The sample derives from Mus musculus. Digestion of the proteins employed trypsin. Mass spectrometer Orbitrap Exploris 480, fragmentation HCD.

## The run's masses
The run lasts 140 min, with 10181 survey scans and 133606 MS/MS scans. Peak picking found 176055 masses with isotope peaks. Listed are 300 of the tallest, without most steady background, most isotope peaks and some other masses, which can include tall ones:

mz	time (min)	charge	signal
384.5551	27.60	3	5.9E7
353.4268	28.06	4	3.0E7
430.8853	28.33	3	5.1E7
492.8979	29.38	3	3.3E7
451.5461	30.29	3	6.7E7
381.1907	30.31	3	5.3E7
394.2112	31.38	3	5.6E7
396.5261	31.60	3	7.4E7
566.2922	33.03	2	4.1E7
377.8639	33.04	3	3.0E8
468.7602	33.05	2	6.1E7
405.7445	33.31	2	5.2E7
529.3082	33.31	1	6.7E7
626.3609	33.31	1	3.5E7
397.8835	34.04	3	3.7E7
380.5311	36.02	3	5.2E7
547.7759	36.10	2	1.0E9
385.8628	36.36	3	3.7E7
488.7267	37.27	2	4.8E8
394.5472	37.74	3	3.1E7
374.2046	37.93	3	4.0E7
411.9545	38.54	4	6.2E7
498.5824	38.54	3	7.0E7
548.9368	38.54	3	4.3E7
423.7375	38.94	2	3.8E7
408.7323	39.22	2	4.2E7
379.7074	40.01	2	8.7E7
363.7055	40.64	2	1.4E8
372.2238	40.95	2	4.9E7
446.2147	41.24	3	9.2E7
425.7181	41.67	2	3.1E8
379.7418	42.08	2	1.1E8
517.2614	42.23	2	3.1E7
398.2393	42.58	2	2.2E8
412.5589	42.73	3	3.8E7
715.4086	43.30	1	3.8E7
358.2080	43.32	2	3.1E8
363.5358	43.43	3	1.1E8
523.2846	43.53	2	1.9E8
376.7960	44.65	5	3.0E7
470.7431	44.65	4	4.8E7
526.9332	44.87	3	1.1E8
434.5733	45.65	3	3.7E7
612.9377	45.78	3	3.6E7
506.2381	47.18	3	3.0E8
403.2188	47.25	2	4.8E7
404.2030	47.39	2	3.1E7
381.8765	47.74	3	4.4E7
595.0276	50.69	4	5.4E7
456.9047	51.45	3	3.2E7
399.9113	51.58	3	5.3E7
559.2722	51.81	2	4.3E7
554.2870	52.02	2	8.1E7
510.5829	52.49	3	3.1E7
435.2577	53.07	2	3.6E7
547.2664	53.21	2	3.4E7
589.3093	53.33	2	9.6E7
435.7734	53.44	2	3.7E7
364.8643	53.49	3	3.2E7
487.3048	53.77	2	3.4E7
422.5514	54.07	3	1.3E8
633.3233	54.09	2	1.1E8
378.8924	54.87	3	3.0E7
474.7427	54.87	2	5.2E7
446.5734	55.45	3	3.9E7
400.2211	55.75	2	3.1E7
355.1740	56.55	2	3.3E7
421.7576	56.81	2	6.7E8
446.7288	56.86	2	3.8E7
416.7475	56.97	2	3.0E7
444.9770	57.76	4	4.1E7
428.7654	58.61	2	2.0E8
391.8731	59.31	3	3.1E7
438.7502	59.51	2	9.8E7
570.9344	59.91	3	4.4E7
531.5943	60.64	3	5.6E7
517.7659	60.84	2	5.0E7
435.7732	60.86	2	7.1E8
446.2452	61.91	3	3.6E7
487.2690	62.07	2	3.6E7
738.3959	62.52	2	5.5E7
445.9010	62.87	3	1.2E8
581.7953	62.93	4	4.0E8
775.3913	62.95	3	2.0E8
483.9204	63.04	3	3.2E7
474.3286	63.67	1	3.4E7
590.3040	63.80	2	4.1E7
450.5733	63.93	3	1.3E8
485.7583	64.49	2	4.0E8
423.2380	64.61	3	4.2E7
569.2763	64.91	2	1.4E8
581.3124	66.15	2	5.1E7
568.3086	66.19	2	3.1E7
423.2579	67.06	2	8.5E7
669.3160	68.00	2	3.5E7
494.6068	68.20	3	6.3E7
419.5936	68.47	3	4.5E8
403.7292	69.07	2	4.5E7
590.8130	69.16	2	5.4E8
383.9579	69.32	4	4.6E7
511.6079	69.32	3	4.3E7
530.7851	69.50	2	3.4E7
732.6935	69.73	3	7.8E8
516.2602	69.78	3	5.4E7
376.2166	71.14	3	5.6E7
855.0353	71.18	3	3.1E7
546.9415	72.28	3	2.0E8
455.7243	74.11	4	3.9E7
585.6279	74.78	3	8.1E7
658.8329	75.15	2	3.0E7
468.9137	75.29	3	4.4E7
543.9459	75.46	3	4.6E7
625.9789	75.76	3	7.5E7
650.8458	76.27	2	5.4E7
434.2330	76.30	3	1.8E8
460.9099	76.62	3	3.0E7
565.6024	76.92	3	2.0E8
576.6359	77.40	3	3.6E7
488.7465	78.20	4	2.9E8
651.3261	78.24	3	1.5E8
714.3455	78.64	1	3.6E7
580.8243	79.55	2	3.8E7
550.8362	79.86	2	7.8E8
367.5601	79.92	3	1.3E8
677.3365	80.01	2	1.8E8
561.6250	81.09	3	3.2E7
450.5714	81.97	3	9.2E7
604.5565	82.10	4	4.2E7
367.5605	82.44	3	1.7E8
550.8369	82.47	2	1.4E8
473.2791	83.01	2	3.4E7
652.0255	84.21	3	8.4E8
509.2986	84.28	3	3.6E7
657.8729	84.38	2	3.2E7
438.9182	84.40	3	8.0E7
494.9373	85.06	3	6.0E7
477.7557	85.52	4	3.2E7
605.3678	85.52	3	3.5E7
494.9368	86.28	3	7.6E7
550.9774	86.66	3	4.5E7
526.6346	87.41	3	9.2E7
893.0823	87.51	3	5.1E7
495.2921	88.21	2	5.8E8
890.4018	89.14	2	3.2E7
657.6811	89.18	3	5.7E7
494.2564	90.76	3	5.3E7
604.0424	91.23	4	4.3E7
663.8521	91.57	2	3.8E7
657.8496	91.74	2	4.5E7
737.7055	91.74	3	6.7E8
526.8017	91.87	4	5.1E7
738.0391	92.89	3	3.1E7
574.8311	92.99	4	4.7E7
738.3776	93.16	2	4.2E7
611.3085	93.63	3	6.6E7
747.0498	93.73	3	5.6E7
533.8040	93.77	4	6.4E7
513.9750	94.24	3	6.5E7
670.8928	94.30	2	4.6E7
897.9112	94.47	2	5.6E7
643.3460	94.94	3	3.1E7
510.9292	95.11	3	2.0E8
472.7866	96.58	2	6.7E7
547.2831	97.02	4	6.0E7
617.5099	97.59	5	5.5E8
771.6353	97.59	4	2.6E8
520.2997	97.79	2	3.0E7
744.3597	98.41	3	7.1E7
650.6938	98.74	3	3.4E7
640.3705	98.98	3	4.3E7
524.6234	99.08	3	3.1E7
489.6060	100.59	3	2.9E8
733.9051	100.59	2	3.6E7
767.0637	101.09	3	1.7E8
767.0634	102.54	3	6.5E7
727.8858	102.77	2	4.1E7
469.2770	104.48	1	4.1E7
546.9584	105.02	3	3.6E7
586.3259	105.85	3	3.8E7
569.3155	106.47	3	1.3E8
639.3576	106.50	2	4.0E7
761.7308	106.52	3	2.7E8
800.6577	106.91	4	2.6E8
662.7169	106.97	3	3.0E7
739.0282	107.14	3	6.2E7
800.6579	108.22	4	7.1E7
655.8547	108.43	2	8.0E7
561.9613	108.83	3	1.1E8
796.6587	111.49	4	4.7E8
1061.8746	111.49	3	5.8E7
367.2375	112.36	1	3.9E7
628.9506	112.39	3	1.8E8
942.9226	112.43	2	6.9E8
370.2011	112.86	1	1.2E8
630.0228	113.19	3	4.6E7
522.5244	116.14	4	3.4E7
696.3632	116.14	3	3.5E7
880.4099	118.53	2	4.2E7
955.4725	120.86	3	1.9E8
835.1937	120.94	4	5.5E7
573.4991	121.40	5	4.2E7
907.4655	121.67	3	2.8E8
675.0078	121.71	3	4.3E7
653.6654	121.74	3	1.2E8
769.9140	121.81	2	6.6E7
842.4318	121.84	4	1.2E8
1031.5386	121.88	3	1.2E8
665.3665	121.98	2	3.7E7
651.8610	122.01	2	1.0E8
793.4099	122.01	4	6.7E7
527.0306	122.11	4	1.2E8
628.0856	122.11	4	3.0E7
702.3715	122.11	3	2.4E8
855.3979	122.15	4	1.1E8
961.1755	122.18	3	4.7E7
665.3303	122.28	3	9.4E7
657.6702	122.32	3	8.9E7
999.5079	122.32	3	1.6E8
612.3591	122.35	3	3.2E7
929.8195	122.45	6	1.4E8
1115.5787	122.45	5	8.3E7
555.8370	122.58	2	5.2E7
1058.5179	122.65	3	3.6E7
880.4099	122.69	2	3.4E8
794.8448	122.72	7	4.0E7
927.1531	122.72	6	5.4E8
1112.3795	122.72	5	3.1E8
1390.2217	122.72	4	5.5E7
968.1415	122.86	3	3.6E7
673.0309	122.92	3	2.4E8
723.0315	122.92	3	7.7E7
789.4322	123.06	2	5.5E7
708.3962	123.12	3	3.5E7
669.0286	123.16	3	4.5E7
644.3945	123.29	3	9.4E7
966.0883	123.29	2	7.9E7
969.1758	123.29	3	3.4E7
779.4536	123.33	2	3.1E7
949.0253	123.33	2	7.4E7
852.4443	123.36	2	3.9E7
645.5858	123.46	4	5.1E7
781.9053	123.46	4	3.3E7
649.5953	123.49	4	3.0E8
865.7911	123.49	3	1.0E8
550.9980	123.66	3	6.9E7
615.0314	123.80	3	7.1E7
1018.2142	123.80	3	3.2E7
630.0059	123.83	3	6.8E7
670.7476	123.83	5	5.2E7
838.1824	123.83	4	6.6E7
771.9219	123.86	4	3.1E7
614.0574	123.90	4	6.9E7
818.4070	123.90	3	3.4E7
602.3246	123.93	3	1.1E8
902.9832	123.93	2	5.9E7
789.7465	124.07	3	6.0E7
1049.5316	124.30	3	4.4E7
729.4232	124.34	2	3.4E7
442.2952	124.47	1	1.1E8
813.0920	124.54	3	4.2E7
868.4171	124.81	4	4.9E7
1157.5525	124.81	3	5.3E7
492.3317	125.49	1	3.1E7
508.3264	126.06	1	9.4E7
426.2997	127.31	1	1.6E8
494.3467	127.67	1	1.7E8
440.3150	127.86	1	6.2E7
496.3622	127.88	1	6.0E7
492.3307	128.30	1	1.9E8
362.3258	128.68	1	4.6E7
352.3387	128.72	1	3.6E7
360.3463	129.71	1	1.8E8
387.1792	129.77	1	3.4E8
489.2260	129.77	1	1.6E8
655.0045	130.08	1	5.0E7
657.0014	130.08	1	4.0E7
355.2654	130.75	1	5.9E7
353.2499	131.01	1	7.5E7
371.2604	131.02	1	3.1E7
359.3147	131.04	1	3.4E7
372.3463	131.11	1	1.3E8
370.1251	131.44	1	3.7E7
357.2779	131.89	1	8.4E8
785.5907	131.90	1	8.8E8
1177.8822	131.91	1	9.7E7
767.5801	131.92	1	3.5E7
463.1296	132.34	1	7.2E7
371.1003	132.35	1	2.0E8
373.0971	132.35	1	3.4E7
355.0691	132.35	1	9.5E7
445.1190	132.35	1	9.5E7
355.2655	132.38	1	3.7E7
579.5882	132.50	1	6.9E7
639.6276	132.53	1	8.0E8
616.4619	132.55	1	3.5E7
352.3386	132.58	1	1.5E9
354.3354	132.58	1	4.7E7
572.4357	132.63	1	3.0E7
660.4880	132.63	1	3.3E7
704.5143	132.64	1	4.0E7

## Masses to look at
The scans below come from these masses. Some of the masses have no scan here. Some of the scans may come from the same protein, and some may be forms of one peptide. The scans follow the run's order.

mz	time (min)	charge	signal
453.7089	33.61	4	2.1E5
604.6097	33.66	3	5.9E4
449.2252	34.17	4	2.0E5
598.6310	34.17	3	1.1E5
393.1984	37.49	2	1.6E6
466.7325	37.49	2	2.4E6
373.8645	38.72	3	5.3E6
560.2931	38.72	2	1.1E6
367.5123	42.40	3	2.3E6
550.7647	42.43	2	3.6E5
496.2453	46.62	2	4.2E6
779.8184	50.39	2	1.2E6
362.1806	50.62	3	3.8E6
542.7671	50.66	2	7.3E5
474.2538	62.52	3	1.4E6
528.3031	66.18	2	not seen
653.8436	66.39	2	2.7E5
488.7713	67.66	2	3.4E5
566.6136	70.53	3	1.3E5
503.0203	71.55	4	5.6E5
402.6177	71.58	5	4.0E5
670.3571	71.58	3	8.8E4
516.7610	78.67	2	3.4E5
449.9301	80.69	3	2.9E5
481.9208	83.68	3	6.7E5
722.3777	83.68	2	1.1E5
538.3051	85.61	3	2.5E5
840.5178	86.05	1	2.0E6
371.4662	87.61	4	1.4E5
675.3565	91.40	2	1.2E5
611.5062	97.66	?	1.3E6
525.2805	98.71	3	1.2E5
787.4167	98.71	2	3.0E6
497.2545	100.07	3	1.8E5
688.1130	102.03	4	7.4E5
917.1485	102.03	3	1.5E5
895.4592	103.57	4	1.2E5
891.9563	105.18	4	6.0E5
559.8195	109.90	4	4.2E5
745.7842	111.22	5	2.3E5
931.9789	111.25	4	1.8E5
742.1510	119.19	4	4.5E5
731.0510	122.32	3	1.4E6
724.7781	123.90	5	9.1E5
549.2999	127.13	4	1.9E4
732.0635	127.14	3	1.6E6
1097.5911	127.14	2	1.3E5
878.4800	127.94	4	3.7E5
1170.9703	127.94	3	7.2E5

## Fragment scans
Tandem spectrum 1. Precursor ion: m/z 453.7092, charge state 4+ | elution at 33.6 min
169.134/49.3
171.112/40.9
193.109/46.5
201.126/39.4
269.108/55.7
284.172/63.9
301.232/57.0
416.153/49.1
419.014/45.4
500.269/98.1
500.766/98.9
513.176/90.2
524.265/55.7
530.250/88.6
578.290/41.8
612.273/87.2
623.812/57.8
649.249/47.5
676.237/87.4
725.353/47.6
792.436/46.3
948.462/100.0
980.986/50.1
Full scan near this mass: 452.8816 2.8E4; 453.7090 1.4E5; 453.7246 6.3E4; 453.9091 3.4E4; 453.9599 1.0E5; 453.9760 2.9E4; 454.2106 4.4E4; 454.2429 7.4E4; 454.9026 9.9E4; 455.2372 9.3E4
Assigned peaks: y8²⁺ M+1 at 500.766, y8²⁺ at 500.269, b4 at 513.176, b5 at 676.237, internal-PDRQD at 612.273, b2 at 269.108, internal-PDRQDI at 725.353
Candidates, best first:
1. HMEDYHPDRQDIQK, high
Protein: Rho guanine nucleotide exchange factor 7 (Arhgef7, Q9ES28)

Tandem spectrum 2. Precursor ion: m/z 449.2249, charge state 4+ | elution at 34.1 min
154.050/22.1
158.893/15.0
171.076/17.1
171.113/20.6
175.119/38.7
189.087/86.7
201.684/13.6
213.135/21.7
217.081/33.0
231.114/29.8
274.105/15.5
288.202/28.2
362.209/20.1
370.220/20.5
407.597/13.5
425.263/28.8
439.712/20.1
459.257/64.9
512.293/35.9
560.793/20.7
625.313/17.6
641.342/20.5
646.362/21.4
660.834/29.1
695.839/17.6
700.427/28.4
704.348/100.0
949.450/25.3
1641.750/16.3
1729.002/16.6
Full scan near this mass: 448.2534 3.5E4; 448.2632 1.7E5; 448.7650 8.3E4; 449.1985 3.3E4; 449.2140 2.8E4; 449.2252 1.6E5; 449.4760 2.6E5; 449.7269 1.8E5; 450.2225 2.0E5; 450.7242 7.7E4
Assigned peaks: y14²⁺ at 704.348, a2 at 189.087, y5 at 459.257, y6-H2O at 512.293, b2 at 217.081, y13²⁺ at 660.834, y11²⁺ at 560.793, internal-GL at 171.113, y4 at 362.209, y12²⁺ at 625.313, y14-NH3²⁺ at 695.839, b3 at 274.105
Candidates, best first:
1. SEGLSAEERPAHAPSAGK, high
Protein: Recombining binding protein suppressor of hairless (Rbpj, P31266)

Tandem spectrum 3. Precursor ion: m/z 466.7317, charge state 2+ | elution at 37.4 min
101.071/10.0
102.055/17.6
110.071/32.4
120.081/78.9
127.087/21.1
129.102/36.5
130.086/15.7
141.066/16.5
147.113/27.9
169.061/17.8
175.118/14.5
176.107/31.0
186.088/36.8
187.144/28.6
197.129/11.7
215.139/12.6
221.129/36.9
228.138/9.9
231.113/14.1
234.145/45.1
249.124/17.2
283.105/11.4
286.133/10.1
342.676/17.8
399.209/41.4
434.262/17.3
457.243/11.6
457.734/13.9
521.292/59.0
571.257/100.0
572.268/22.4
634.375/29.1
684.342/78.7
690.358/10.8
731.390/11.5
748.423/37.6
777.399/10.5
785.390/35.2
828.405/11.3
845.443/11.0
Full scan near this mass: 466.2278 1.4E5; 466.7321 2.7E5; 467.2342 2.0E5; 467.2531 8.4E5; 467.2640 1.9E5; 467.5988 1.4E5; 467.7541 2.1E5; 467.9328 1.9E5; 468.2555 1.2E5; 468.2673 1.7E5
Assigned peaks: y5 at 571.257, imm. F at 120.081, y6 at 684.342, y3 at 399.209, a2 at 221.129, y7 at 785.390, imm. H at 110.071, internal-TI-CO at 187.144, y6²⁺ at 342.676, b2 at 249.124, y1 at 175.118, b2-H2O at 231.113, internal-TI at 215.139, internal-TI-H2O at 197.129, y5²⁺ at 286.133
Candidates, best first:
1. FTIGDHSR, very high
Protein: WD repeat-containing protein 1 (Wdr1, O88342)
Probably mixed in: ANNLSSLSK/2 at m/z 467.25, with y1 at 147.113, b2 at 186.088, y2 at 234.145, y4 at 434.262, y5 at 521.292, y6 at 634.375, y7 at 748.423

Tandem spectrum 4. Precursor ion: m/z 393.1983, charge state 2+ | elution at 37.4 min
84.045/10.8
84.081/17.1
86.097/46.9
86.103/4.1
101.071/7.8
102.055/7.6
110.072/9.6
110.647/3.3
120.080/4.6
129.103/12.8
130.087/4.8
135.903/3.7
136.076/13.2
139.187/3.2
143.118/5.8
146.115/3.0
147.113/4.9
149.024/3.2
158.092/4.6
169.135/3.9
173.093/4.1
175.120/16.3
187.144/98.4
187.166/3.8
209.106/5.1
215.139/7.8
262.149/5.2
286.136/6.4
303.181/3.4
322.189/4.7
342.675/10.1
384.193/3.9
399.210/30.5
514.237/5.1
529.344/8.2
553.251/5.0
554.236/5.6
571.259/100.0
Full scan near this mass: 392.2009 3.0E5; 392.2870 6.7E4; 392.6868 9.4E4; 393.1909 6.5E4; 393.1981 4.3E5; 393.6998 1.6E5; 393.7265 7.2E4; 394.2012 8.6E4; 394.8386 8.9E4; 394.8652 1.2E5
Relative to scan 3, the neutral mass is about 147.07 Da lighter. The two peak together, so the shorter may have broken off the longer in the ion source. Shared peaks include scan 3's y1, y3, y5, y5²⁺ and y6²⁺.
Assigned peaks: y5 at 571.259, a2 at 187.144, imm. L/I at 86.097, y3 at 399.210, y1 at 175.120, y6²⁺ at 342.675, imm. H at 110.072, b2 at 215.139, y5²⁺ at 286.136, y5-NH3 at 554.236, y2 at 262.149, y4 at 514.237, y5-H2O at 553.251, y1-NH3 at 158.092, precursor-H2O²⁺ at 384.193
Candidates, best first:
1. TIGDHSR, very high
Protein: WD repeat-containing protein 1 (Wdr1, O88342) (or a close relative)

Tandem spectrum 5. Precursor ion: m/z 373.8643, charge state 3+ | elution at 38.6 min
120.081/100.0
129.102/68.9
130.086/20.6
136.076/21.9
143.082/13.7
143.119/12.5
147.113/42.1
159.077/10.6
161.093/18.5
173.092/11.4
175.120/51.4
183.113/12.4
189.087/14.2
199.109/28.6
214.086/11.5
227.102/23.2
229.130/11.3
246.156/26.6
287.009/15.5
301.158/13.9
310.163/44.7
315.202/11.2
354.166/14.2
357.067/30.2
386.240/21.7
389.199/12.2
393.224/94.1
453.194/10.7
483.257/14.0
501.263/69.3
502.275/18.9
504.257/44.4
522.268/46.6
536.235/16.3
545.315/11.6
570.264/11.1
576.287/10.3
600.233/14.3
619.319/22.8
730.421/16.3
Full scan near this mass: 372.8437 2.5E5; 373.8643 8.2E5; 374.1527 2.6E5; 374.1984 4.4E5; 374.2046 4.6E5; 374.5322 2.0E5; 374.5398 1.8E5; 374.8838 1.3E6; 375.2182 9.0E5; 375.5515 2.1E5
Assigned peaks: imm. F at 120.081, y3 at 393.224, b5 at 501.263, y1 at 175.120, y4 at 522.268, y5²⁺ at 310.163, y4-H2O at 504.257, internal-PE-CO at 199.109, y2 at 246.156, internal-PE at 227.102, y5 at 619.319, b4 at 386.240, b5-H2O at 483.257, y5-H2O²⁺ at 301.158, y2-NH3 at 229.130, b3 at 315.202, internal-SA at 159.077
Candidates, best first:
1. KVSADPEFAR, very high
Protein: Carbonyl reductase [NADPH] 2 (Cbr2, P08074)

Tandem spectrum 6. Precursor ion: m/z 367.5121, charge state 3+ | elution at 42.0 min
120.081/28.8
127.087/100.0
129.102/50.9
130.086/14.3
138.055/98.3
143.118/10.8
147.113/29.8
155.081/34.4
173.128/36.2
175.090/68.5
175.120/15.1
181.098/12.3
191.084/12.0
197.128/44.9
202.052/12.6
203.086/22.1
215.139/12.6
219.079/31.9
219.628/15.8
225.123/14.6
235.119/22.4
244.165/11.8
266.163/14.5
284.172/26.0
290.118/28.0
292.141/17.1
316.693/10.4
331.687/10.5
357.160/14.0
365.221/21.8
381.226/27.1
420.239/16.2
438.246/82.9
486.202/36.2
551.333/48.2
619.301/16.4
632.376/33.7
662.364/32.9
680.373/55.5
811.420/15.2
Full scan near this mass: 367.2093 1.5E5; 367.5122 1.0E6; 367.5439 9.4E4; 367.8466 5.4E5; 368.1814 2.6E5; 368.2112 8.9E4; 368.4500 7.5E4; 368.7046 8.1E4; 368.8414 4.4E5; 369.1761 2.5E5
Assigned peaks: y4 at 438.246, y6 at 680.373, y1-H2O at 129.102, y5 at 551.333, b5-CH4SO at 486.202, b2-CH4SO at 155.081, y6-H2O at 662.364, b2 at 219.079, y1 at 147.113, b3 at 290.118, y3 at 381.226, y2 at 284.172, internal-GPH at 292.141, y4-H2O at 420.239, y4²⁺ at 219.628, y7 at 811.420, y2-H2O at 266.163, y1-NH3 at 130.086, b4-CH4SO at 357.160, a2 at 191.084, y6-H2O²⁺ at 331.687
Candidates, best first:
1. AM[Oxidation]AMELGPHK, very high
Protein: Carbonyl reductase [NADPH] 2 (Cbr2, P08074)

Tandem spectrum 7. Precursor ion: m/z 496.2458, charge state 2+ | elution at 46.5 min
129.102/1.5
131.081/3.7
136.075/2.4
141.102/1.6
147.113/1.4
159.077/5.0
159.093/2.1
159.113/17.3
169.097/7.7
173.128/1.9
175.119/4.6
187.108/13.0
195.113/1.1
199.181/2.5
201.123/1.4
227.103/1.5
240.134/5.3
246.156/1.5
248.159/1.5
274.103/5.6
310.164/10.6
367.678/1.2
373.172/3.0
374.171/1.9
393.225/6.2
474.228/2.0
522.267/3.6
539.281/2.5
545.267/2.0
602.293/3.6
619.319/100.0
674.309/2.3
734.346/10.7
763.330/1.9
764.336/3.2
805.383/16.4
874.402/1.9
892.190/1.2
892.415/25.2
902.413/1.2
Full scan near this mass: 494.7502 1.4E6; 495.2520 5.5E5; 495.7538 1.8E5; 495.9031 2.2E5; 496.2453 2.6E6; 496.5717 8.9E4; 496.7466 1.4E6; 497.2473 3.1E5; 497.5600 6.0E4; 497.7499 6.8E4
Compared with scan 5, this peptide measures about 128.09 Da lighter. Shared peaks include that scan's y1, y2, y3, y4, y5 and y5²⁺. Shifted by that mass: scan 5's b3 to 187.108 (b2 here), b5 to 373.172 (b4 here).
Assigned peaks: y5 at 619.319, y8 at 892.415, a2 at 159.113, y7 at 805.383, b2 at 187.108, y6 at 734.346, y5²⁺ at 310.164, b2-H2O at 169.097, y3 at 393.225, internal-SAD at 274.103, b3-H2O at 240.134, internal-SA at 159.077, y1 at 175.119, internal-SA-CO at 131.081, y4 at 522.267, y5-NH3 at 602.293, b4 at 373.172, internal-PEF at 374.171, y8-H2O at 874.402, internal-PE at 227.103, y2 at 246.156, y6²⁺ at 367.678
Candidates, best first:
1. VSADPEFAR, very high
Protein: Carbonyl reductase [NADPH] 2 (Cbr2, P08074)
Probably mixed in: SRTEAESWYQTK/3 at m/z 495.90, with y1 at 147.113, y2 at 248.159, b4 at 474.228, y4 at 539.281, b5 at 545.267, b6 at 674.309

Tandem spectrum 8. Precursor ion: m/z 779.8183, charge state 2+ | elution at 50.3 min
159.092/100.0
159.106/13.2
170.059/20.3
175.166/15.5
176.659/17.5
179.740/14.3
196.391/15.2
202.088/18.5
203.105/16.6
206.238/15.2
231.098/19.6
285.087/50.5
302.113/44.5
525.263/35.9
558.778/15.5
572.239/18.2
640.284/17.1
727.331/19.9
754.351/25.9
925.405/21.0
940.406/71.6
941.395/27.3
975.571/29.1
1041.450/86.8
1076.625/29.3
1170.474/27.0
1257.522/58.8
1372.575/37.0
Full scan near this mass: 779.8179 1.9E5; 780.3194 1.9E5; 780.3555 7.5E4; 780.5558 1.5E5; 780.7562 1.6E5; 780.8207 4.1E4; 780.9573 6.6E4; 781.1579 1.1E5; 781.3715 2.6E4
Assigned peaks: imm. W at 159.092, y10 at 1041.450, y9 at 940.406, y12 at 1257.522, b2 at 302.113, y13 at 1372.575, y5 at 525.263, y11 at 1170.474, y7 at 754.351, internal-ET at 231.098, y6 at 640.284
Candidates, best first:
1. WDSETGENDSFSGK, very high
Protein: WD repeat-containing protein 1 (Wdr1, O88342)

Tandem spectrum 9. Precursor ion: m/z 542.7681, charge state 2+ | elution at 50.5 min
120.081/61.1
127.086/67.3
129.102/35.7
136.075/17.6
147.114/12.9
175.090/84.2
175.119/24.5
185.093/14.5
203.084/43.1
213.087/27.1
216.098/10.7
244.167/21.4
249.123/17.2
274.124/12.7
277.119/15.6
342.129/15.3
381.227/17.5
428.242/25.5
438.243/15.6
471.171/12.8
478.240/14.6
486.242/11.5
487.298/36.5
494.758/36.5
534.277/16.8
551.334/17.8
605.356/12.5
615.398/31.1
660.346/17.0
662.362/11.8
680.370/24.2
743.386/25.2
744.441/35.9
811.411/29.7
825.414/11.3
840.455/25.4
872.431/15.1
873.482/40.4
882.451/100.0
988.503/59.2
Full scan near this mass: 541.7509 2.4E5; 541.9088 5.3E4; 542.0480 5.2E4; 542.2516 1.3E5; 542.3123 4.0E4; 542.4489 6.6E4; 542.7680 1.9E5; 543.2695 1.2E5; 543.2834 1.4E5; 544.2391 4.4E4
Compared with scan 6, the neutral mass is about 15.99 Da lighter. Shared peaks include scan 6's y1, y3, y4, y5, y6 and y7. Shifted by that mass: that scan's b2 to 203.084, b3 to 274.124.
Assigned peaks: y8 at 882.451, a2 at 175.090, b2 at 203.084, y1-H2O at 129.102, y7 at 811.411, y6 at 680.370, y5 at 551.334, y3 at 381.227, y4 at 438.243, y1 at 147.114, b3 at 274.124, y6-H2O at 662.362
Candidates, best first:
1. AMAMELGPHK, very high
Protein: Carbonyl reductase [NADPH] 2 (Cbr2, P08074)

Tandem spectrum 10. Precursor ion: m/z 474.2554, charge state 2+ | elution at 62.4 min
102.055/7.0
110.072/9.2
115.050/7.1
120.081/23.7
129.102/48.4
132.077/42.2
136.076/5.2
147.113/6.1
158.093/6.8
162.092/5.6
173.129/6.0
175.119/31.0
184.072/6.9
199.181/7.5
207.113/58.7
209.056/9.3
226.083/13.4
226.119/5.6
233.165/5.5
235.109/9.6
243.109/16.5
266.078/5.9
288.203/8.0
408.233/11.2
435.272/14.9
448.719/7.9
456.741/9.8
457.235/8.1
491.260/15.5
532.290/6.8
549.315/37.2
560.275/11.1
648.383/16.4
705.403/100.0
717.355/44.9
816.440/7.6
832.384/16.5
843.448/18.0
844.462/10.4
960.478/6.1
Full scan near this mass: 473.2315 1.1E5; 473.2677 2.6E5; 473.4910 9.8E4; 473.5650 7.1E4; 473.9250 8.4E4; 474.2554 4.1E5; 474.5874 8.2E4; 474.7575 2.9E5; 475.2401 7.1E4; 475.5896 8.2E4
Assigned peaks: y6 at 705.403, y4 at 549.315, y1 at 175.119, imm. F at 120.081, b2 at 243.109, y5 at 648.383, y3 at 435.272, b2-NH3 at 226.083, y2 at 288.203, y7-NH3 at 816.440, y4-NH3 at 532.290, y1-NH3 at 158.093
Candidates, best first:
1. NQGVNFLR, very high
Protein: Charged multivesicular body protein 1B1 (Chmp1b1, Q99LU0)
Probably mixed in: SFLLKDPETSQR/3 at m/z 474.25, with b2 at 235.109, y4 at 491.260, y6 at 717.355, y7 at 832.384, y8 at 960.478

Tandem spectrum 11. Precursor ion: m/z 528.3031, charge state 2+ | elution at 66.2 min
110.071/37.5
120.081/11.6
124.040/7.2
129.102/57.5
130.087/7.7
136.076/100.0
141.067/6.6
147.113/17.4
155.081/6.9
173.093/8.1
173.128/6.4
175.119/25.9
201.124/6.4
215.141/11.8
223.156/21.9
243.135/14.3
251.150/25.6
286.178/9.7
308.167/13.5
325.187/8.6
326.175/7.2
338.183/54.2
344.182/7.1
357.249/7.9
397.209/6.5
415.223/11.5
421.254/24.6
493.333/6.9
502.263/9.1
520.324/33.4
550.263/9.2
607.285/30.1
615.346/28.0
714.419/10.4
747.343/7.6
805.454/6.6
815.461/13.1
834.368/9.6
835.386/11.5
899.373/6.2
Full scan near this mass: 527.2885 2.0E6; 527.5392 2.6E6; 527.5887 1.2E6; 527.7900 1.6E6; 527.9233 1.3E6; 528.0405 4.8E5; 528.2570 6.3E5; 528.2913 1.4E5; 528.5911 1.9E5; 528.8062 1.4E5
Assigned peaks: no ion series assigned
Candidates, best first: no confident match

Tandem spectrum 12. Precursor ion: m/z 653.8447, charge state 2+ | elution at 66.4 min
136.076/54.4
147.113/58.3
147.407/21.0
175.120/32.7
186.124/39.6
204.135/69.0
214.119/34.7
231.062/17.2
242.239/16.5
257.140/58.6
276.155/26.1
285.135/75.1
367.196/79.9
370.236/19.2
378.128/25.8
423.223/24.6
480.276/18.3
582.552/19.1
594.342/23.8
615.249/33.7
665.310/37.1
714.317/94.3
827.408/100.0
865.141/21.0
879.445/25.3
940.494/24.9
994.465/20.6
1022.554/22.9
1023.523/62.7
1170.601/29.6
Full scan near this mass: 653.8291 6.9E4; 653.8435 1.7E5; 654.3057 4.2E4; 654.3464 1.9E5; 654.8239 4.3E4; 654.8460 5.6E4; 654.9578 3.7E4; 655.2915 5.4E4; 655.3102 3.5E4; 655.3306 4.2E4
Assigned peaks: b7 at 827.408, b6 at 714.317, y3 at 367.196, b2 at 285.135, y2 at 204.135, a2 at 257.140, y1 at 147.113, imm. Y at 136.076, y2-H2O at 186.124, b5 at 615.249, b8 at 940.494, y9 at 1022.554, y4 at 480.276
Candidates, best first:
1. HFDSQVIIYGK, very high
Protein: Phosphatidylinositol-3-phosphatase SAC1 (Sacm1l, Q9EP69)

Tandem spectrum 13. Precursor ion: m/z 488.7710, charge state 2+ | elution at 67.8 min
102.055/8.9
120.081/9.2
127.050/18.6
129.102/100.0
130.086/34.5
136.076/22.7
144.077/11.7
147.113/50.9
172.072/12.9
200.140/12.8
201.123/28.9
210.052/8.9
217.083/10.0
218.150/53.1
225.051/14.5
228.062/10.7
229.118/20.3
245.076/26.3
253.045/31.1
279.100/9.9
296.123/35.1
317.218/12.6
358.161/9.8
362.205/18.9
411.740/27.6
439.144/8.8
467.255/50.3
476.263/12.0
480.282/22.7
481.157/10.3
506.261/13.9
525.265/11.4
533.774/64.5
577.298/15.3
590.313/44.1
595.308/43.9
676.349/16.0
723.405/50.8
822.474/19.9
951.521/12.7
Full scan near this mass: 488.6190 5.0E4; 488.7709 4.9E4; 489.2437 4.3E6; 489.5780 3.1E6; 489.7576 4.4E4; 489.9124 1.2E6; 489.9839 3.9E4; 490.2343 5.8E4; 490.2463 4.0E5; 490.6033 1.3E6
Assigned peaks: no ion series assigned
Candidates, best first: no reliable match
Some peaks fit a peptide that may have been co-isolated: NGDLDEVKDYVAK/3 at m/z 489.24, with y1 at 147.113, b2 at 172.072, y2 at 218.150, y3 at 317.218, y4 at 480.282, y5 at 595.308, y6 at 723.405, y7 at 822.474, y8 at 951.521

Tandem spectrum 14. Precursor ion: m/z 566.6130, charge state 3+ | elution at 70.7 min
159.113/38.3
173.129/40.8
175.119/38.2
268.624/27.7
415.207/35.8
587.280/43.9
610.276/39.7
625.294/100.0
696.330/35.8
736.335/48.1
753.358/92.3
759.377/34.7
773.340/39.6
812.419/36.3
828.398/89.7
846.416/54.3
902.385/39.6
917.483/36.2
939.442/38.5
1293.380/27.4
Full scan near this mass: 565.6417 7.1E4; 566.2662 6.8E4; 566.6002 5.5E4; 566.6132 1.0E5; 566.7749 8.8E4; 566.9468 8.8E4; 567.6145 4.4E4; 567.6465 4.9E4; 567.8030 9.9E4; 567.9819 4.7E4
Assigned peaks: y5 at 625.294, y6 at 753.358, b8-H2O at 828.398, b8 at 846.416, y6-NH3 at 736.335, y8 at 939.442, y1 at 175.119, b7 at 759.377
Candidates, best first:
1. ARFPDTASVQSSFER, high
Protein: SAFB-like transcription modulator (Sltm, Q8CH25)

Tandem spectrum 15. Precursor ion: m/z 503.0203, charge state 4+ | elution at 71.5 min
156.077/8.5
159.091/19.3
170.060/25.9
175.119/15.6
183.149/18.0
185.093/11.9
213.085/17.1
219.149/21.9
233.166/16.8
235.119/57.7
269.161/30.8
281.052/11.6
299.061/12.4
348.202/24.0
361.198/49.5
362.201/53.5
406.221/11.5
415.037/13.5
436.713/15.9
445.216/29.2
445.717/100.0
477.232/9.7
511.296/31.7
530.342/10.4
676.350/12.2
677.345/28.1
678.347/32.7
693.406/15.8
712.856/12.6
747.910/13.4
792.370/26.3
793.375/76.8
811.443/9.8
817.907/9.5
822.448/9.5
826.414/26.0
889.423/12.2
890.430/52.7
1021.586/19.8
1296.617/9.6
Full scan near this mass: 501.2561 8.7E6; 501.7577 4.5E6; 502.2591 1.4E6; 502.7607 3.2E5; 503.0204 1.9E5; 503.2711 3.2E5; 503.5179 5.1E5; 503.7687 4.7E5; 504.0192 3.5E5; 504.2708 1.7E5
Assigned peaks: y8²⁺ at 511.296, y8 at 1021.586, imm. W at 159.091, y1 at 175.119, y13²⁺ at 747.910, y6²⁺ at 406.221, y6 at 811.443
Candidates, best first:
1. WAEKPAFGTPLEEHLKR, high
Protein: Rho GTPase-activating protein 17 (Arhgap17, Q3UIA2)

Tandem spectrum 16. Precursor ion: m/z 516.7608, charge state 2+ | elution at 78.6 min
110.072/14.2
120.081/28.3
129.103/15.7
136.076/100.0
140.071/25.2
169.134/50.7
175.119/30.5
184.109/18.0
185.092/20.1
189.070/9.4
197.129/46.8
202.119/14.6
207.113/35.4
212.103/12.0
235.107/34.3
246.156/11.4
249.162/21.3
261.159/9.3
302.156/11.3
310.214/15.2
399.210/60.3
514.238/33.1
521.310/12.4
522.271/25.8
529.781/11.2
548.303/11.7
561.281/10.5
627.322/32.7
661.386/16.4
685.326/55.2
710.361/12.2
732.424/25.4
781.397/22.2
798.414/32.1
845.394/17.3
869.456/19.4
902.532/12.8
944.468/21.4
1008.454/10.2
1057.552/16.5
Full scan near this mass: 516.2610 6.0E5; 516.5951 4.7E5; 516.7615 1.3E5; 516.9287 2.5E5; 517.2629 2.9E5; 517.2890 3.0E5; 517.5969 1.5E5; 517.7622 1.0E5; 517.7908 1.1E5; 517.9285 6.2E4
Assigned peaks: imm. Y at 136.076, y5 at 685.326, a2 at 207.113, b2 at 235.107, y6 at 798.414, y1 at 175.119, imm. F at 120.081, y4 at 522.271, y6-NH3 at 781.397, y7 at 869.456, y2 at 246.156
Candidates, best first:
1. YAIYFEAR, very high
Protein: Laminin subunit alpha-2 (Lama2, Q60675)
Probably mixed in: MGLALSSLNK/2 at m/z 517.29, with b2 at 189.070, b3 at 302.156, y5 at 548.303, y6 at 661.386, y7 at 732.424, y9 at 902.532

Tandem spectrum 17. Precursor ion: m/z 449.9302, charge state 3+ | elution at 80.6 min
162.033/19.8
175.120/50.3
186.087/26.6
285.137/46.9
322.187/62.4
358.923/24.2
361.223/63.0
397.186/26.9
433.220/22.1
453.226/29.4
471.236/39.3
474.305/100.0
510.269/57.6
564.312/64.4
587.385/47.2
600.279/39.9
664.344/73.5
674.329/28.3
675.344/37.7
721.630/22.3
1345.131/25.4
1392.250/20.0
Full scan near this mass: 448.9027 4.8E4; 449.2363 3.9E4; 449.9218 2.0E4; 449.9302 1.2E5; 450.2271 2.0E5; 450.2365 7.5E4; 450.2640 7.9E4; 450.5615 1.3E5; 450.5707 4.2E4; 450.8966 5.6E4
Assigned peaks: y4 at 474.305, b7 at 664.344, y3 at 361.223, internal-AHL at 322.187, b5 at 510.269, y1 at 175.120, y5 at 587.385, b4 at 397.186
Candidates, best first:
1. STAHLPGPLLSVR, very high
Protein: Rho guanine nucleotide exchange factor 10-like protein (Arhgef10l, A2AWP8)

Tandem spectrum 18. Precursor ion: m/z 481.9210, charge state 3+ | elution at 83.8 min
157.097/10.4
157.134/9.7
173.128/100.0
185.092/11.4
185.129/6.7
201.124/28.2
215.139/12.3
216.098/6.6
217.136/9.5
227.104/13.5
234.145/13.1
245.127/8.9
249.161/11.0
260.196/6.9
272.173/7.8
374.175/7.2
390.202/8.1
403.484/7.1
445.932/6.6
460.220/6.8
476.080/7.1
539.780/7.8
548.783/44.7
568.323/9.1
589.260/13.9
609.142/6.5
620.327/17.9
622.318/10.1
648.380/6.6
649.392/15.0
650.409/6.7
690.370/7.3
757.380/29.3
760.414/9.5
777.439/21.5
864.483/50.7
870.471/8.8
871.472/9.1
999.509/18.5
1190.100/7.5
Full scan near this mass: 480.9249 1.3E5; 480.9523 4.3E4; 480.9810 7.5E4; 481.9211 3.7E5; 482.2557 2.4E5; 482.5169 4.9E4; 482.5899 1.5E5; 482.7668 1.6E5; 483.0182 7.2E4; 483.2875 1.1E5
Assigned peaks: a2 at 173.128, y10²⁺ at 548.783, y7 at 757.380, b2 at 201.124, y9 at 999.509, y6 at 620.327, internal-PE at 227.104, y2 at 234.145, y11²⁺ at 622.318, internal-LA-CO at 157.134, internal-FP-CO at 217.136, y8 M+1 at 871.472, internal-FP at 245.127, y8 at 870.471, y10-H2O²⁺ at 539.780, internal-LA at 185.129
Candidates, best first:
1. SIFPEIHSDLASK, very high
Protein: Rho GTPase-activating protein 17 (Arhgap17, Q3UIA2)

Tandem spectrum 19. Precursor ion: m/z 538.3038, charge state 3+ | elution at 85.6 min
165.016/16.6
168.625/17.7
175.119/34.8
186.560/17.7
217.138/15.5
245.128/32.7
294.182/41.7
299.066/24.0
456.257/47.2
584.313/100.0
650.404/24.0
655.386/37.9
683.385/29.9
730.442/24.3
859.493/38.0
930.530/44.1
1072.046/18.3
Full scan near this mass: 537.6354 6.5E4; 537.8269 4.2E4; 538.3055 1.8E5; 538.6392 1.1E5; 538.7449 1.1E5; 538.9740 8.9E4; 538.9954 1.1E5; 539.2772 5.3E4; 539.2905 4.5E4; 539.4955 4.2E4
Assigned peaks: b5 at 584.313, b4 at 456.257, y8 at 930.530, y7 at 859.493, a6 at 655.386, b6 at 683.385, y6 at 730.442
Candidates, best first:
1. RLADQVAEIQQLTK, high
Protein: Rho guanine nucleotide exchange factor 10-like protein (Arhgef10l, A2AWP8)

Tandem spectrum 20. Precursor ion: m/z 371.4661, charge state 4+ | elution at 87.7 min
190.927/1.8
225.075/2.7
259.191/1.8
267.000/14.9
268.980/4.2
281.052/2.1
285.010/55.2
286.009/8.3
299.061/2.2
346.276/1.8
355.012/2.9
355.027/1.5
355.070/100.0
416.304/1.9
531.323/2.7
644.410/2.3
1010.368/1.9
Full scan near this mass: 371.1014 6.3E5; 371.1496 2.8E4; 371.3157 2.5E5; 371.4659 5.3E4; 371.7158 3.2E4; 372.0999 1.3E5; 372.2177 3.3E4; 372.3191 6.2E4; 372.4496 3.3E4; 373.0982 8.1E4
Assigned peaks: y4 at 531.323, y5 at 644.410, y3 at 416.304
Candidates, best first:
1. QHAEILFLDKIR, high
Protein: DNA dC->dU-editing enzyme APOBEC-3 (Apobec3, Q99J72)

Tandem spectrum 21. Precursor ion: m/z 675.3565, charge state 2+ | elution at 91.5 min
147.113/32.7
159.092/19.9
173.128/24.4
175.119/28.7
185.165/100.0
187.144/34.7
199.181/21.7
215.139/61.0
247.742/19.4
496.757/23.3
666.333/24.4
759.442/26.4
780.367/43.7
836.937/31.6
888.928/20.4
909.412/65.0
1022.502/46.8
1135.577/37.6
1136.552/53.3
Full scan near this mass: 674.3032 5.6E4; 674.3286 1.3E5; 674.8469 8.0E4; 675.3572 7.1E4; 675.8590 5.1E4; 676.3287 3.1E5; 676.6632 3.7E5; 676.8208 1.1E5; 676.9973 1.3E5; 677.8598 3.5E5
Assigned peaks: y7 at 909.412, b2 at 215.139, y8 at 1022.502, y6 at 780.367, y9 at 1135.577, a2 at 187.144, y1 at 175.119
Candidates, best first:
1. TLLLEFQNESR, very high
Protein: Tyrosine-protein phosphatase non-receptor type 12 (Ptpn12, P35831)

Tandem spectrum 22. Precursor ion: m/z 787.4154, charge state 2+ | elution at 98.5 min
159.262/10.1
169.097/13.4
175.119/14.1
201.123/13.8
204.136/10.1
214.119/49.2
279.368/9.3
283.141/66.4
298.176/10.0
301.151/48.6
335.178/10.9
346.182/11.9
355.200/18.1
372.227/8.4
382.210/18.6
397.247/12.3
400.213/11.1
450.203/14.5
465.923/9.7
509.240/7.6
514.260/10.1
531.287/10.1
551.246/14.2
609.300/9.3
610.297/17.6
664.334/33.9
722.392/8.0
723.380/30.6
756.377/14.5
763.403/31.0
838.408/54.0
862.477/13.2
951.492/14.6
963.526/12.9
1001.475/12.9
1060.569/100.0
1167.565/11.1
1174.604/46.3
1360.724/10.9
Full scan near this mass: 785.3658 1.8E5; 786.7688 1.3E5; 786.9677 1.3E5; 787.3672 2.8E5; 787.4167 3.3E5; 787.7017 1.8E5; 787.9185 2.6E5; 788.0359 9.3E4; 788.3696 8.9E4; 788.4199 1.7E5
Assigned peaks: y10 at 1060.569, b3-H2O at 283.141, b2 at 214.119, b3 at 301.151, y11 at 1174.604, y6 at 664.334, y7 at 763.403, y7²⁺ at 382.210, y4 at 450.203, y5 at 551.246, internal-TV at 201.123, y8 at 862.477, y9 at 963.526, internal-PTVV at 397.247, b4 at 400.213, y3 at 335.178, y13 at 1360.724, b5 at 514.260, y2 at 204.136, internal-PTV at 298.176, a4 at 372.227
Candidates, best first:
1. VNSVNPTVVLTDMGK, very high
Protein: Carbonyl reductase [NADPH] 2 (Cbr2, P08074)
Probably mixed in: KPGM[Oxidation]FFNPEESELDLTYGNR/3 at m/z 787.37, with y1 at 175.119, y3 at 346.182, y5 at 610.297, y6 at 723.380, y7 at 838.408, y8 at 951.492, y10 at 1167.565

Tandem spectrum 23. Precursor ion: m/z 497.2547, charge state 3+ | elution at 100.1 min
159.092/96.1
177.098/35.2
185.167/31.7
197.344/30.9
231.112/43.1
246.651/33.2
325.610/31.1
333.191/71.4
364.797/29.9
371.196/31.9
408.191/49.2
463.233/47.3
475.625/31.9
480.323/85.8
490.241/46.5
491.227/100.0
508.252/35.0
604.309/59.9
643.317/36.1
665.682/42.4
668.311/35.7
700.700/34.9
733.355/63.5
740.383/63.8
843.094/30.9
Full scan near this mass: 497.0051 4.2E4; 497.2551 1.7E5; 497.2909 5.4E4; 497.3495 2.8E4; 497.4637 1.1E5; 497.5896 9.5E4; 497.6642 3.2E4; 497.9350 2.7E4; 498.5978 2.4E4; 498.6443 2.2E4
Assigned peaks: b4-NH3 at 491.227, imm. W at 159.092, y2 at 333.191, y5 at 740.383, b6-NH3 at 733.355, b5-NH3 at 604.309, internal-PFY at 408.191, b4-H2O at 490.241, y4 at 643.317, b4 at 508.252, b3 at 371.196
Candidates, best first:
1. QELHLEPFYWK, very high
Protein: Laminin subunit alpha-2 (Lama2, Q60675)

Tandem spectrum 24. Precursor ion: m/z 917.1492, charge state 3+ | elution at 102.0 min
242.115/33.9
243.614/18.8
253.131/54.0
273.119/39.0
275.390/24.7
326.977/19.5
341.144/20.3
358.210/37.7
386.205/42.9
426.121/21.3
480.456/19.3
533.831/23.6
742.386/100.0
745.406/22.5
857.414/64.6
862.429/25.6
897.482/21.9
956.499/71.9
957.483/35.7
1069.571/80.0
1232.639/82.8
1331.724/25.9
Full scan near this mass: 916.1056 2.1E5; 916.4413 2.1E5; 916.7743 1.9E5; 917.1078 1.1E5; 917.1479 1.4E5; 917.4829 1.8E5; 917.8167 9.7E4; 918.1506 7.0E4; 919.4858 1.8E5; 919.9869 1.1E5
Assigned peaks: y6 at 742.386, y10 at 1232.639, y9 at 1069.571, y8 at 956.499, y7 at 857.414, b4 at 386.205, b3 at 273.119, a4 at 358.210, y16²⁺ at 957.483, y11 at 1331.724, b16²⁺ at 897.482, internal-PDQ at 341.144
Candidates, best first:
1. ASNLLLSHKNPDQVYLVDYGLAYR, high
Protein: Serine/threonine-protein kinase VRK1 (Vrk1, Q80X41)

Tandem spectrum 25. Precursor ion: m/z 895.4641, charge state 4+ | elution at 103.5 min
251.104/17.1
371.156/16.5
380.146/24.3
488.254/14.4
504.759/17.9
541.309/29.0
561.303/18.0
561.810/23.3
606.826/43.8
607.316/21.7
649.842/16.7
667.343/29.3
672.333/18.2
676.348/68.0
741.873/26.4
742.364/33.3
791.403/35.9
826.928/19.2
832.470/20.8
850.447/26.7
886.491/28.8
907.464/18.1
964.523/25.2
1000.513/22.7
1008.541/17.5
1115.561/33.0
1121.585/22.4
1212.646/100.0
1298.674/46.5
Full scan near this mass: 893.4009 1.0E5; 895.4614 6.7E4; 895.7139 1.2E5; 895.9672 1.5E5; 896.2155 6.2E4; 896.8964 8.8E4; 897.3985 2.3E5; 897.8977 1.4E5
Assigned peaks: y11 at 1212.646, b11²⁺ at 676.348, y11²⁺ at 606.826, b13²⁺ at 791.403, b11-H2O²⁺ at 667.343, y5 at 541.309, y15²⁺ at 850.447, b12²⁺ at 741.873, b9²⁺ M+1 at 561.810, y9-H2O at 1000.513, b9 at 1121.585, y7 at 832.470, b14²⁺ at 826.928, internal-PPADYK at 672.333, y16²⁺ at 907.464, b9²⁺ at 561.303, b8²⁺ at 504.759, internal-PDFK at 488.254
Candidates, best first:
1. LEEERHTLITEMVALNPDFKPPADYKPPATR, high
Protein: Splicing factor 1 (Sf1, Q64213)

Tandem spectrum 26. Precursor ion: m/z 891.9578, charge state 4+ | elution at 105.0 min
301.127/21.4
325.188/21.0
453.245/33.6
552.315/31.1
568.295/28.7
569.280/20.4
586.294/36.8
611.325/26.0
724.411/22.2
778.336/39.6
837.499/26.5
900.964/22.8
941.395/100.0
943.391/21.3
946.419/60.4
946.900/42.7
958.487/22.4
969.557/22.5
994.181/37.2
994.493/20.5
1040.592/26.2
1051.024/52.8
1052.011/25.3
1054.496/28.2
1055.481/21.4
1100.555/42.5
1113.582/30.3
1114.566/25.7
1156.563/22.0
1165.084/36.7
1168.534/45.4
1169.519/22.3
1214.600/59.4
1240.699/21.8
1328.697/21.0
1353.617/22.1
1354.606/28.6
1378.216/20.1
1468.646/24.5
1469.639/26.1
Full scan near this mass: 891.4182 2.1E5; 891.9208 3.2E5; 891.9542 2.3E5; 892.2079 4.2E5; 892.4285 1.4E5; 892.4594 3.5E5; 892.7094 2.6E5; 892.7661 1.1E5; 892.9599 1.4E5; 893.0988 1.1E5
Assigned peaks: y23²⁺ at 1214.600, y20²⁺ at 1051.024, y21²⁺ at 1100.555, b5 at 586.294, y22²⁺ at 1165.084, internal-PQVQ at 453.245, internal-PQVQV at 552.315, b5-H2O at 568.295, y8 at 837.499, y6 at 611.325, y17²⁺ at 900.964, y18²⁺ at 958.487, y7 at 724.411, y22-NH3²⁺ at 1156.563, b2 at 301.127, internal-PQV at 325.188, b5-NH3 at 569.280
Candidates, best first:
1. WNTALPQVQVVEVGQDGGTYDKDNLLIQHAGAK, high
Protein: Rho guanine nucleotide exchange factor 10-like protein (Arhgef10l, A2AWP8)

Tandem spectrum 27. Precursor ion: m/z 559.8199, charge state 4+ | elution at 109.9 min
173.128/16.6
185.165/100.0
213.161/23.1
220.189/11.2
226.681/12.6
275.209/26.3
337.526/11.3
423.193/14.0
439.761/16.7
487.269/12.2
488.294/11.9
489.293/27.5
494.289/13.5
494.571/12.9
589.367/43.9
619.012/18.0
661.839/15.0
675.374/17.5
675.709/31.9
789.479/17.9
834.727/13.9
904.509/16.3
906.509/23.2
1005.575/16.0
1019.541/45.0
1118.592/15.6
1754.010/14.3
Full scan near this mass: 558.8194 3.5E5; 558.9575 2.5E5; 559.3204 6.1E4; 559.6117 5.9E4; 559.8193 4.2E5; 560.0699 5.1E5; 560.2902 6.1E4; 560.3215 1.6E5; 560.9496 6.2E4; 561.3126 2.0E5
Assigned peaks: a2 at 185.165, y9 at 1019.541, y5 at 589.367, y18³⁺ M+1 at 675.709, y2 at 275.209, b2 at 213.161, y7 at 789.479, y18³⁺ at 675.374, y8 at 904.509, b9 at 1005.575, y10 at 1118.592, b9-H2O²⁺ at 494.289
Candidates, best first:
1. VIGIDHIKELVDDSITNVKK, high
Protein: Protein-L-isoaspartate(D-aspartate) O-methyltransferase (Pcmt1, P23506)

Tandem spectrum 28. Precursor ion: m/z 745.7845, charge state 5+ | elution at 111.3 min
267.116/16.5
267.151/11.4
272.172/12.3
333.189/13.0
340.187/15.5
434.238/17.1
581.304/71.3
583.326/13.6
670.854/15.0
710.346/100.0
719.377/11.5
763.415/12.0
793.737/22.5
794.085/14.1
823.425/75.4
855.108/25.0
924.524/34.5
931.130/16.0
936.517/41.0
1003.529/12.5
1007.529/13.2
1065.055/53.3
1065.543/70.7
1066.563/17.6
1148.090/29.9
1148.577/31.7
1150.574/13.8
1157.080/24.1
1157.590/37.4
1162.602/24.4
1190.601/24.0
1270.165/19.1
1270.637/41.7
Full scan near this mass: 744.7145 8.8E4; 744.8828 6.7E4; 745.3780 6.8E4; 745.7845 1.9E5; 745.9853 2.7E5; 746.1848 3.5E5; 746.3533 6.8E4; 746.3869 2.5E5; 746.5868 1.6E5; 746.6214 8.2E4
Assigned peaks: y6 at 710.346, y7 at 823.425, y5 at 581.304, y9 at 1065.543, y8 at 936.517, b24³⁺ at 855.108, y10 at 1162.602, b22³⁺ at 793.737, b20-NH3²⁺ at 1066.563, y4 at 434.238, internal-PLE at 340.187, b12²⁺ at 670.854, y3 at 333.189, b9 at 1003.529
Candidates, best first:
1. IHPLENGEIHISLINGRPSADDPSPELLEFTSAR, high
Protein: Laminin subunit alpha-2 (Lama2, Q60675)

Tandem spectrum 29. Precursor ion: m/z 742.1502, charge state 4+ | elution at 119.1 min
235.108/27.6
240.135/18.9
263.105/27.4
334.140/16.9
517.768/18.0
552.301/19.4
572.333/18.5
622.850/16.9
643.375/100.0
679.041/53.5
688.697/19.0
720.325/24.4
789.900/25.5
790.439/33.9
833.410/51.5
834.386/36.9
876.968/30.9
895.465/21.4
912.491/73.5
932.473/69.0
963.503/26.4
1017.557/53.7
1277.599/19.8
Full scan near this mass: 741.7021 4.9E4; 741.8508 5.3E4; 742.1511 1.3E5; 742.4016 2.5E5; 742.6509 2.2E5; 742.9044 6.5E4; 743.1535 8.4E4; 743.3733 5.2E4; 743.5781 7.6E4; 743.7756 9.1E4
Assigned peaks: y6 at 643.375, y16²⁺ at 912.491, b8 at 932.473, y18²⁺ at 1017.557, b7 at 833.410, y7 at 790.439, y15²⁺ at 876.968, a2 at 235.108, b2 at 263.105, b17²⁺ at 963.503, b6 at 720.325, b3 at 334.140
Candidates, best first:
1. DFAEKELVPIAAQLDREHLFPTAQVK, high
Protein: Short-chain specific acyl-CoA dehydrogenase, mitochondrial (Acads, Q07417)

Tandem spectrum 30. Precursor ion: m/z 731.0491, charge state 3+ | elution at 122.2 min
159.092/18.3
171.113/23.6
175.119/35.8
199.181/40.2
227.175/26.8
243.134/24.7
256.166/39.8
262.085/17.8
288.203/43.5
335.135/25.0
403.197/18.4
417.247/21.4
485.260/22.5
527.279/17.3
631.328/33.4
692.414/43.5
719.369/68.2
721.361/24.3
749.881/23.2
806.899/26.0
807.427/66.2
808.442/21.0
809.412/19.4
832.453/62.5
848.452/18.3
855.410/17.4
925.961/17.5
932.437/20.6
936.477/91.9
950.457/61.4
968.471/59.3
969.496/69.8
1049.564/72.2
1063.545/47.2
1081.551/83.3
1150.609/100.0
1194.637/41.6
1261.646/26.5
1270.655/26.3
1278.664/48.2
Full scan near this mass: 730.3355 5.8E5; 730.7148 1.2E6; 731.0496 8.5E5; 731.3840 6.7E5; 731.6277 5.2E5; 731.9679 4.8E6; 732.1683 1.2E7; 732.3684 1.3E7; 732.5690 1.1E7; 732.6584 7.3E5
Assigned peaks: no ion series assigned
Candidates, best first: not identified

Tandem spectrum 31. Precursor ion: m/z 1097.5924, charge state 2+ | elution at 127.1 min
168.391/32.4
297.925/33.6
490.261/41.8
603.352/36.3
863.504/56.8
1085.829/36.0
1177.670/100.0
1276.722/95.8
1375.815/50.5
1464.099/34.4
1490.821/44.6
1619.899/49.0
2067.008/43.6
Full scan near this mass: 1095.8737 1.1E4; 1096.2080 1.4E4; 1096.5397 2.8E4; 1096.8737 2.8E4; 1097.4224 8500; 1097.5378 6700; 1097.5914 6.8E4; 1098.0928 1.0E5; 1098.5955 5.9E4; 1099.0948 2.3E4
Assigned peaks: y10 at 1177.670, y11 at 1276.722, y7 at 863.504, y12 at 1375.815, y14 at 1619.899, y13 at 1490.821, y4 at 490.261, y5 at 603.352
Candidates, best first:
1. KFAEVEDVVNSILFLLSDR, high
Protein: Carbonyl reductase [NADPH] 2 (Cbr2, P08074)

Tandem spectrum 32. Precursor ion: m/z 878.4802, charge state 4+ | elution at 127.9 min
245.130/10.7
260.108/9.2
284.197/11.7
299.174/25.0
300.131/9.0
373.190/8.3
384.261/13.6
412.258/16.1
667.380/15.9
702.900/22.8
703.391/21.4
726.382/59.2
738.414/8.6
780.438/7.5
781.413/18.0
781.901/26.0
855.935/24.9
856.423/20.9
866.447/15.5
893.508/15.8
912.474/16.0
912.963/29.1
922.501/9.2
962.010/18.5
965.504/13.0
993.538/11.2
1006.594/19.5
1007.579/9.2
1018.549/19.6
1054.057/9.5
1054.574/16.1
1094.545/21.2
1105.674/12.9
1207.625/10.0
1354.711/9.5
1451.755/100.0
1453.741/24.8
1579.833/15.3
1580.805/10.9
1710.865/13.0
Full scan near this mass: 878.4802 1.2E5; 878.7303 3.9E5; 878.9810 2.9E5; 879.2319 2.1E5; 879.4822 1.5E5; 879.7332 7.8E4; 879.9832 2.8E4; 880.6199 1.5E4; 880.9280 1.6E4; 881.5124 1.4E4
Assigned peaks: y12 at 1451.755, y12²⁺ at 726.382, y13-NH3²⁺ at 781.901, b4 at 299.174, y14²⁺ at 855.935, y9 at 1094.545, y17²⁺ at 1018.549, b11 at 1006.594, y16²⁺ at 962.010, y13-H2O²⁺ at 781.413, b5 at 412.258, y15²⁺ at 912.474, b10 at 893.508, y7 at 866.447, y13 at 1579.833, a5 at 384.261, y8 at 965.504, y14 at 1710.865, b12 at 1105.674, internal-ALV at 284.197, internal-PF at 245.130, y10 at 1207.625, y18²⁺ at 1054.057, y11 at 1354.711, internal-MQ at 260.108, internal-NNA at 300.131, internal-IMQ at 373.190, b9 at 780.438
Candidates, best first:
1. ALGGIGPVDLLVNNAALVIMQPFLEVTKEAFDR, very high
Protein: Carbonyl reductase [NADPH] 2 (Cbr2, P08074)

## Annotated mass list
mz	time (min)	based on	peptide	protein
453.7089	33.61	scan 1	HMEDYHPDRQDIQK	Arhgef7
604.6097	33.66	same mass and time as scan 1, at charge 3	HMEDYHPDRQDIQK	Arhgef7
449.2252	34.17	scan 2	SEGLSAEERPAHAPSAGK	Rbpj
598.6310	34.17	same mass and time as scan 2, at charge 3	SEGLSAEERPAHAPSAGK	Rbpj
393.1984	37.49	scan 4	TIGDHSR	Wdr1 (or a close relative)
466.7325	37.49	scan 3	FTIGDHSR	Wdr1
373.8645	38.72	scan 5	KVSADPEFAR	Cbr2
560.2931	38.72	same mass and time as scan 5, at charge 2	KVSADPEFAR	Cbr2
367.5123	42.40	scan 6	AM[Oxidation]AMELGPHK	Cbr2
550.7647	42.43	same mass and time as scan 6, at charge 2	AM[Oxidation]AMELGPHK	Cbr2
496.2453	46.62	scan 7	VSADPEFAR	Cbr2
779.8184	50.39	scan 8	WDSETGENDSFSGK	Wdr1
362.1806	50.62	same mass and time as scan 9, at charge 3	AMAMELGPHK	Cbr2
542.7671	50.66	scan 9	AMAMELGPHK	Cbr2
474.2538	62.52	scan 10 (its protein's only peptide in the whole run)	NQGVNFLR	Chmp1b1 (rests on one peptide)
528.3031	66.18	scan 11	unknown	-
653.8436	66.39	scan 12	HFDSQVIIYGK	Sacm1l
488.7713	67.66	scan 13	unknown	-
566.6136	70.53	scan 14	ARFPDTASVQSSFER	Sltm
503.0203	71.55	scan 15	WAEKPAFGTPLEEHLKR	Arhgap17
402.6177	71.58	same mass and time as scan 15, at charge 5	WAEKPAFGTPLEEHLKR	Arhgap17
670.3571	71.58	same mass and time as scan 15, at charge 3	WAEKPAFGTPLEEHLKR	Arhgap17
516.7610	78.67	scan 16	YAIYFEAR	Lama2
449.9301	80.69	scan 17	STAHLPGPLLSVR	Arhgef10l
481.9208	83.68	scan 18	SIFPEIHSDLASK	Arhgap17
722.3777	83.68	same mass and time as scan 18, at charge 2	SIFPEIHSDLASK	Arhgap17
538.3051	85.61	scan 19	RLADQVAEIQQLTK	Arhgef10l
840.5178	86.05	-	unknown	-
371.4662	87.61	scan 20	QHAEILFLDKIR	Apobec3
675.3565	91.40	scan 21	TLLLEFQNESR	Ptpn12
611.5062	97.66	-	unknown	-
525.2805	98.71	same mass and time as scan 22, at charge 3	VNSVNPTVVLTDMGK	Cbr2
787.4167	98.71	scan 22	VNSVNPTVVLTDMGK	Cbr2
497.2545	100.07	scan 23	QELHLEPFYWK	Lama2
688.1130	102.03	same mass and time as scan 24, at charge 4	ASNLLLSHKNPDQVYLVDYGLAYR	Vrk1
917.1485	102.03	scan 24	ASNLLLSHKNPDQVYLVDYGLAYR	Vrk1
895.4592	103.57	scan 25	LEEERHTLITEMVALNPDFKPPADYKPPATR	Sf1
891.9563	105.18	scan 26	WNTALPQVQVVEVGQDGGTYDKDNLLIQHAGAK	Arhgef10l
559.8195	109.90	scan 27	VIGIDHIKELVDDSITNVKK	Pcmt1
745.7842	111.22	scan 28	IHPLENGEIHISLINGRPSADDPSPELLEFTSAR	Lama2
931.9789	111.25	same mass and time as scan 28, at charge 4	IHPLENGEIHISLINGRPSADDPSPELLEFTSAR	Lama2
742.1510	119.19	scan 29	DFAEKELVPIAAQLDREHLFPTAQVK	Acads
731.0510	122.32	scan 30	unknown	-
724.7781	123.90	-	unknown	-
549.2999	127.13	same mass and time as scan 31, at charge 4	KFAEVEDVVNSILFLLSDR	Cbr2
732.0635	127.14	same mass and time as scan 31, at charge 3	KFAEVEDVVNSILFLLSDR	Cbr2
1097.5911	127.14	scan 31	KFAEVEDVVNSILFLLSDR	Cbr2
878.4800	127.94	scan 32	ALGGIGPVDLLVNNAALVIMQPFLEVTKEAFDR	Cbr2
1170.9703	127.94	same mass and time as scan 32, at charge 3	ALGGIGPVDLLVNNAALVIMQPFLEVTKEAFDR	Cbr2

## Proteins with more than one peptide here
- Scans 3, 4 and 8: 3 peptides of WD repeat-containing protein 1 (Wdr1, O88342). These scans cover residues 183-190 and 349-362 of its 606 residues. 1 of the peptides could also come from a close relative.
- Scans 5, 6, 7, 9, 22, 31 and 32: 6 peptides of Carbonyl reductase [NADPH] 2 (Cbr2, P08074). These scans cover residues 70-102, 162-171, 174-198 and 208-226 of its 244 residues.
- Scans 15 and 18: 2 peptides of Rho GTPase-activating protein 17 (Arhgap17, Q3UIA2). These scans cover residues 244-260 and 815-827 of its 846 residues.
- Scans 16, 23 and 28: 3 peptides of Laminin subunit alpha-2 (Lama2, Q60675). These scans cover residues 202-235, 1222-1232 and 1251-1258 of its 3118 residues.
- Scans 17, 19 and 26: 3 peptides of Rho guanine nucleotide exchange factor 10-like protein (Arhgef10l, A2AWP8). These scans cover residues 503-516, 599-631 and 1179-1191 of its 1280 residues.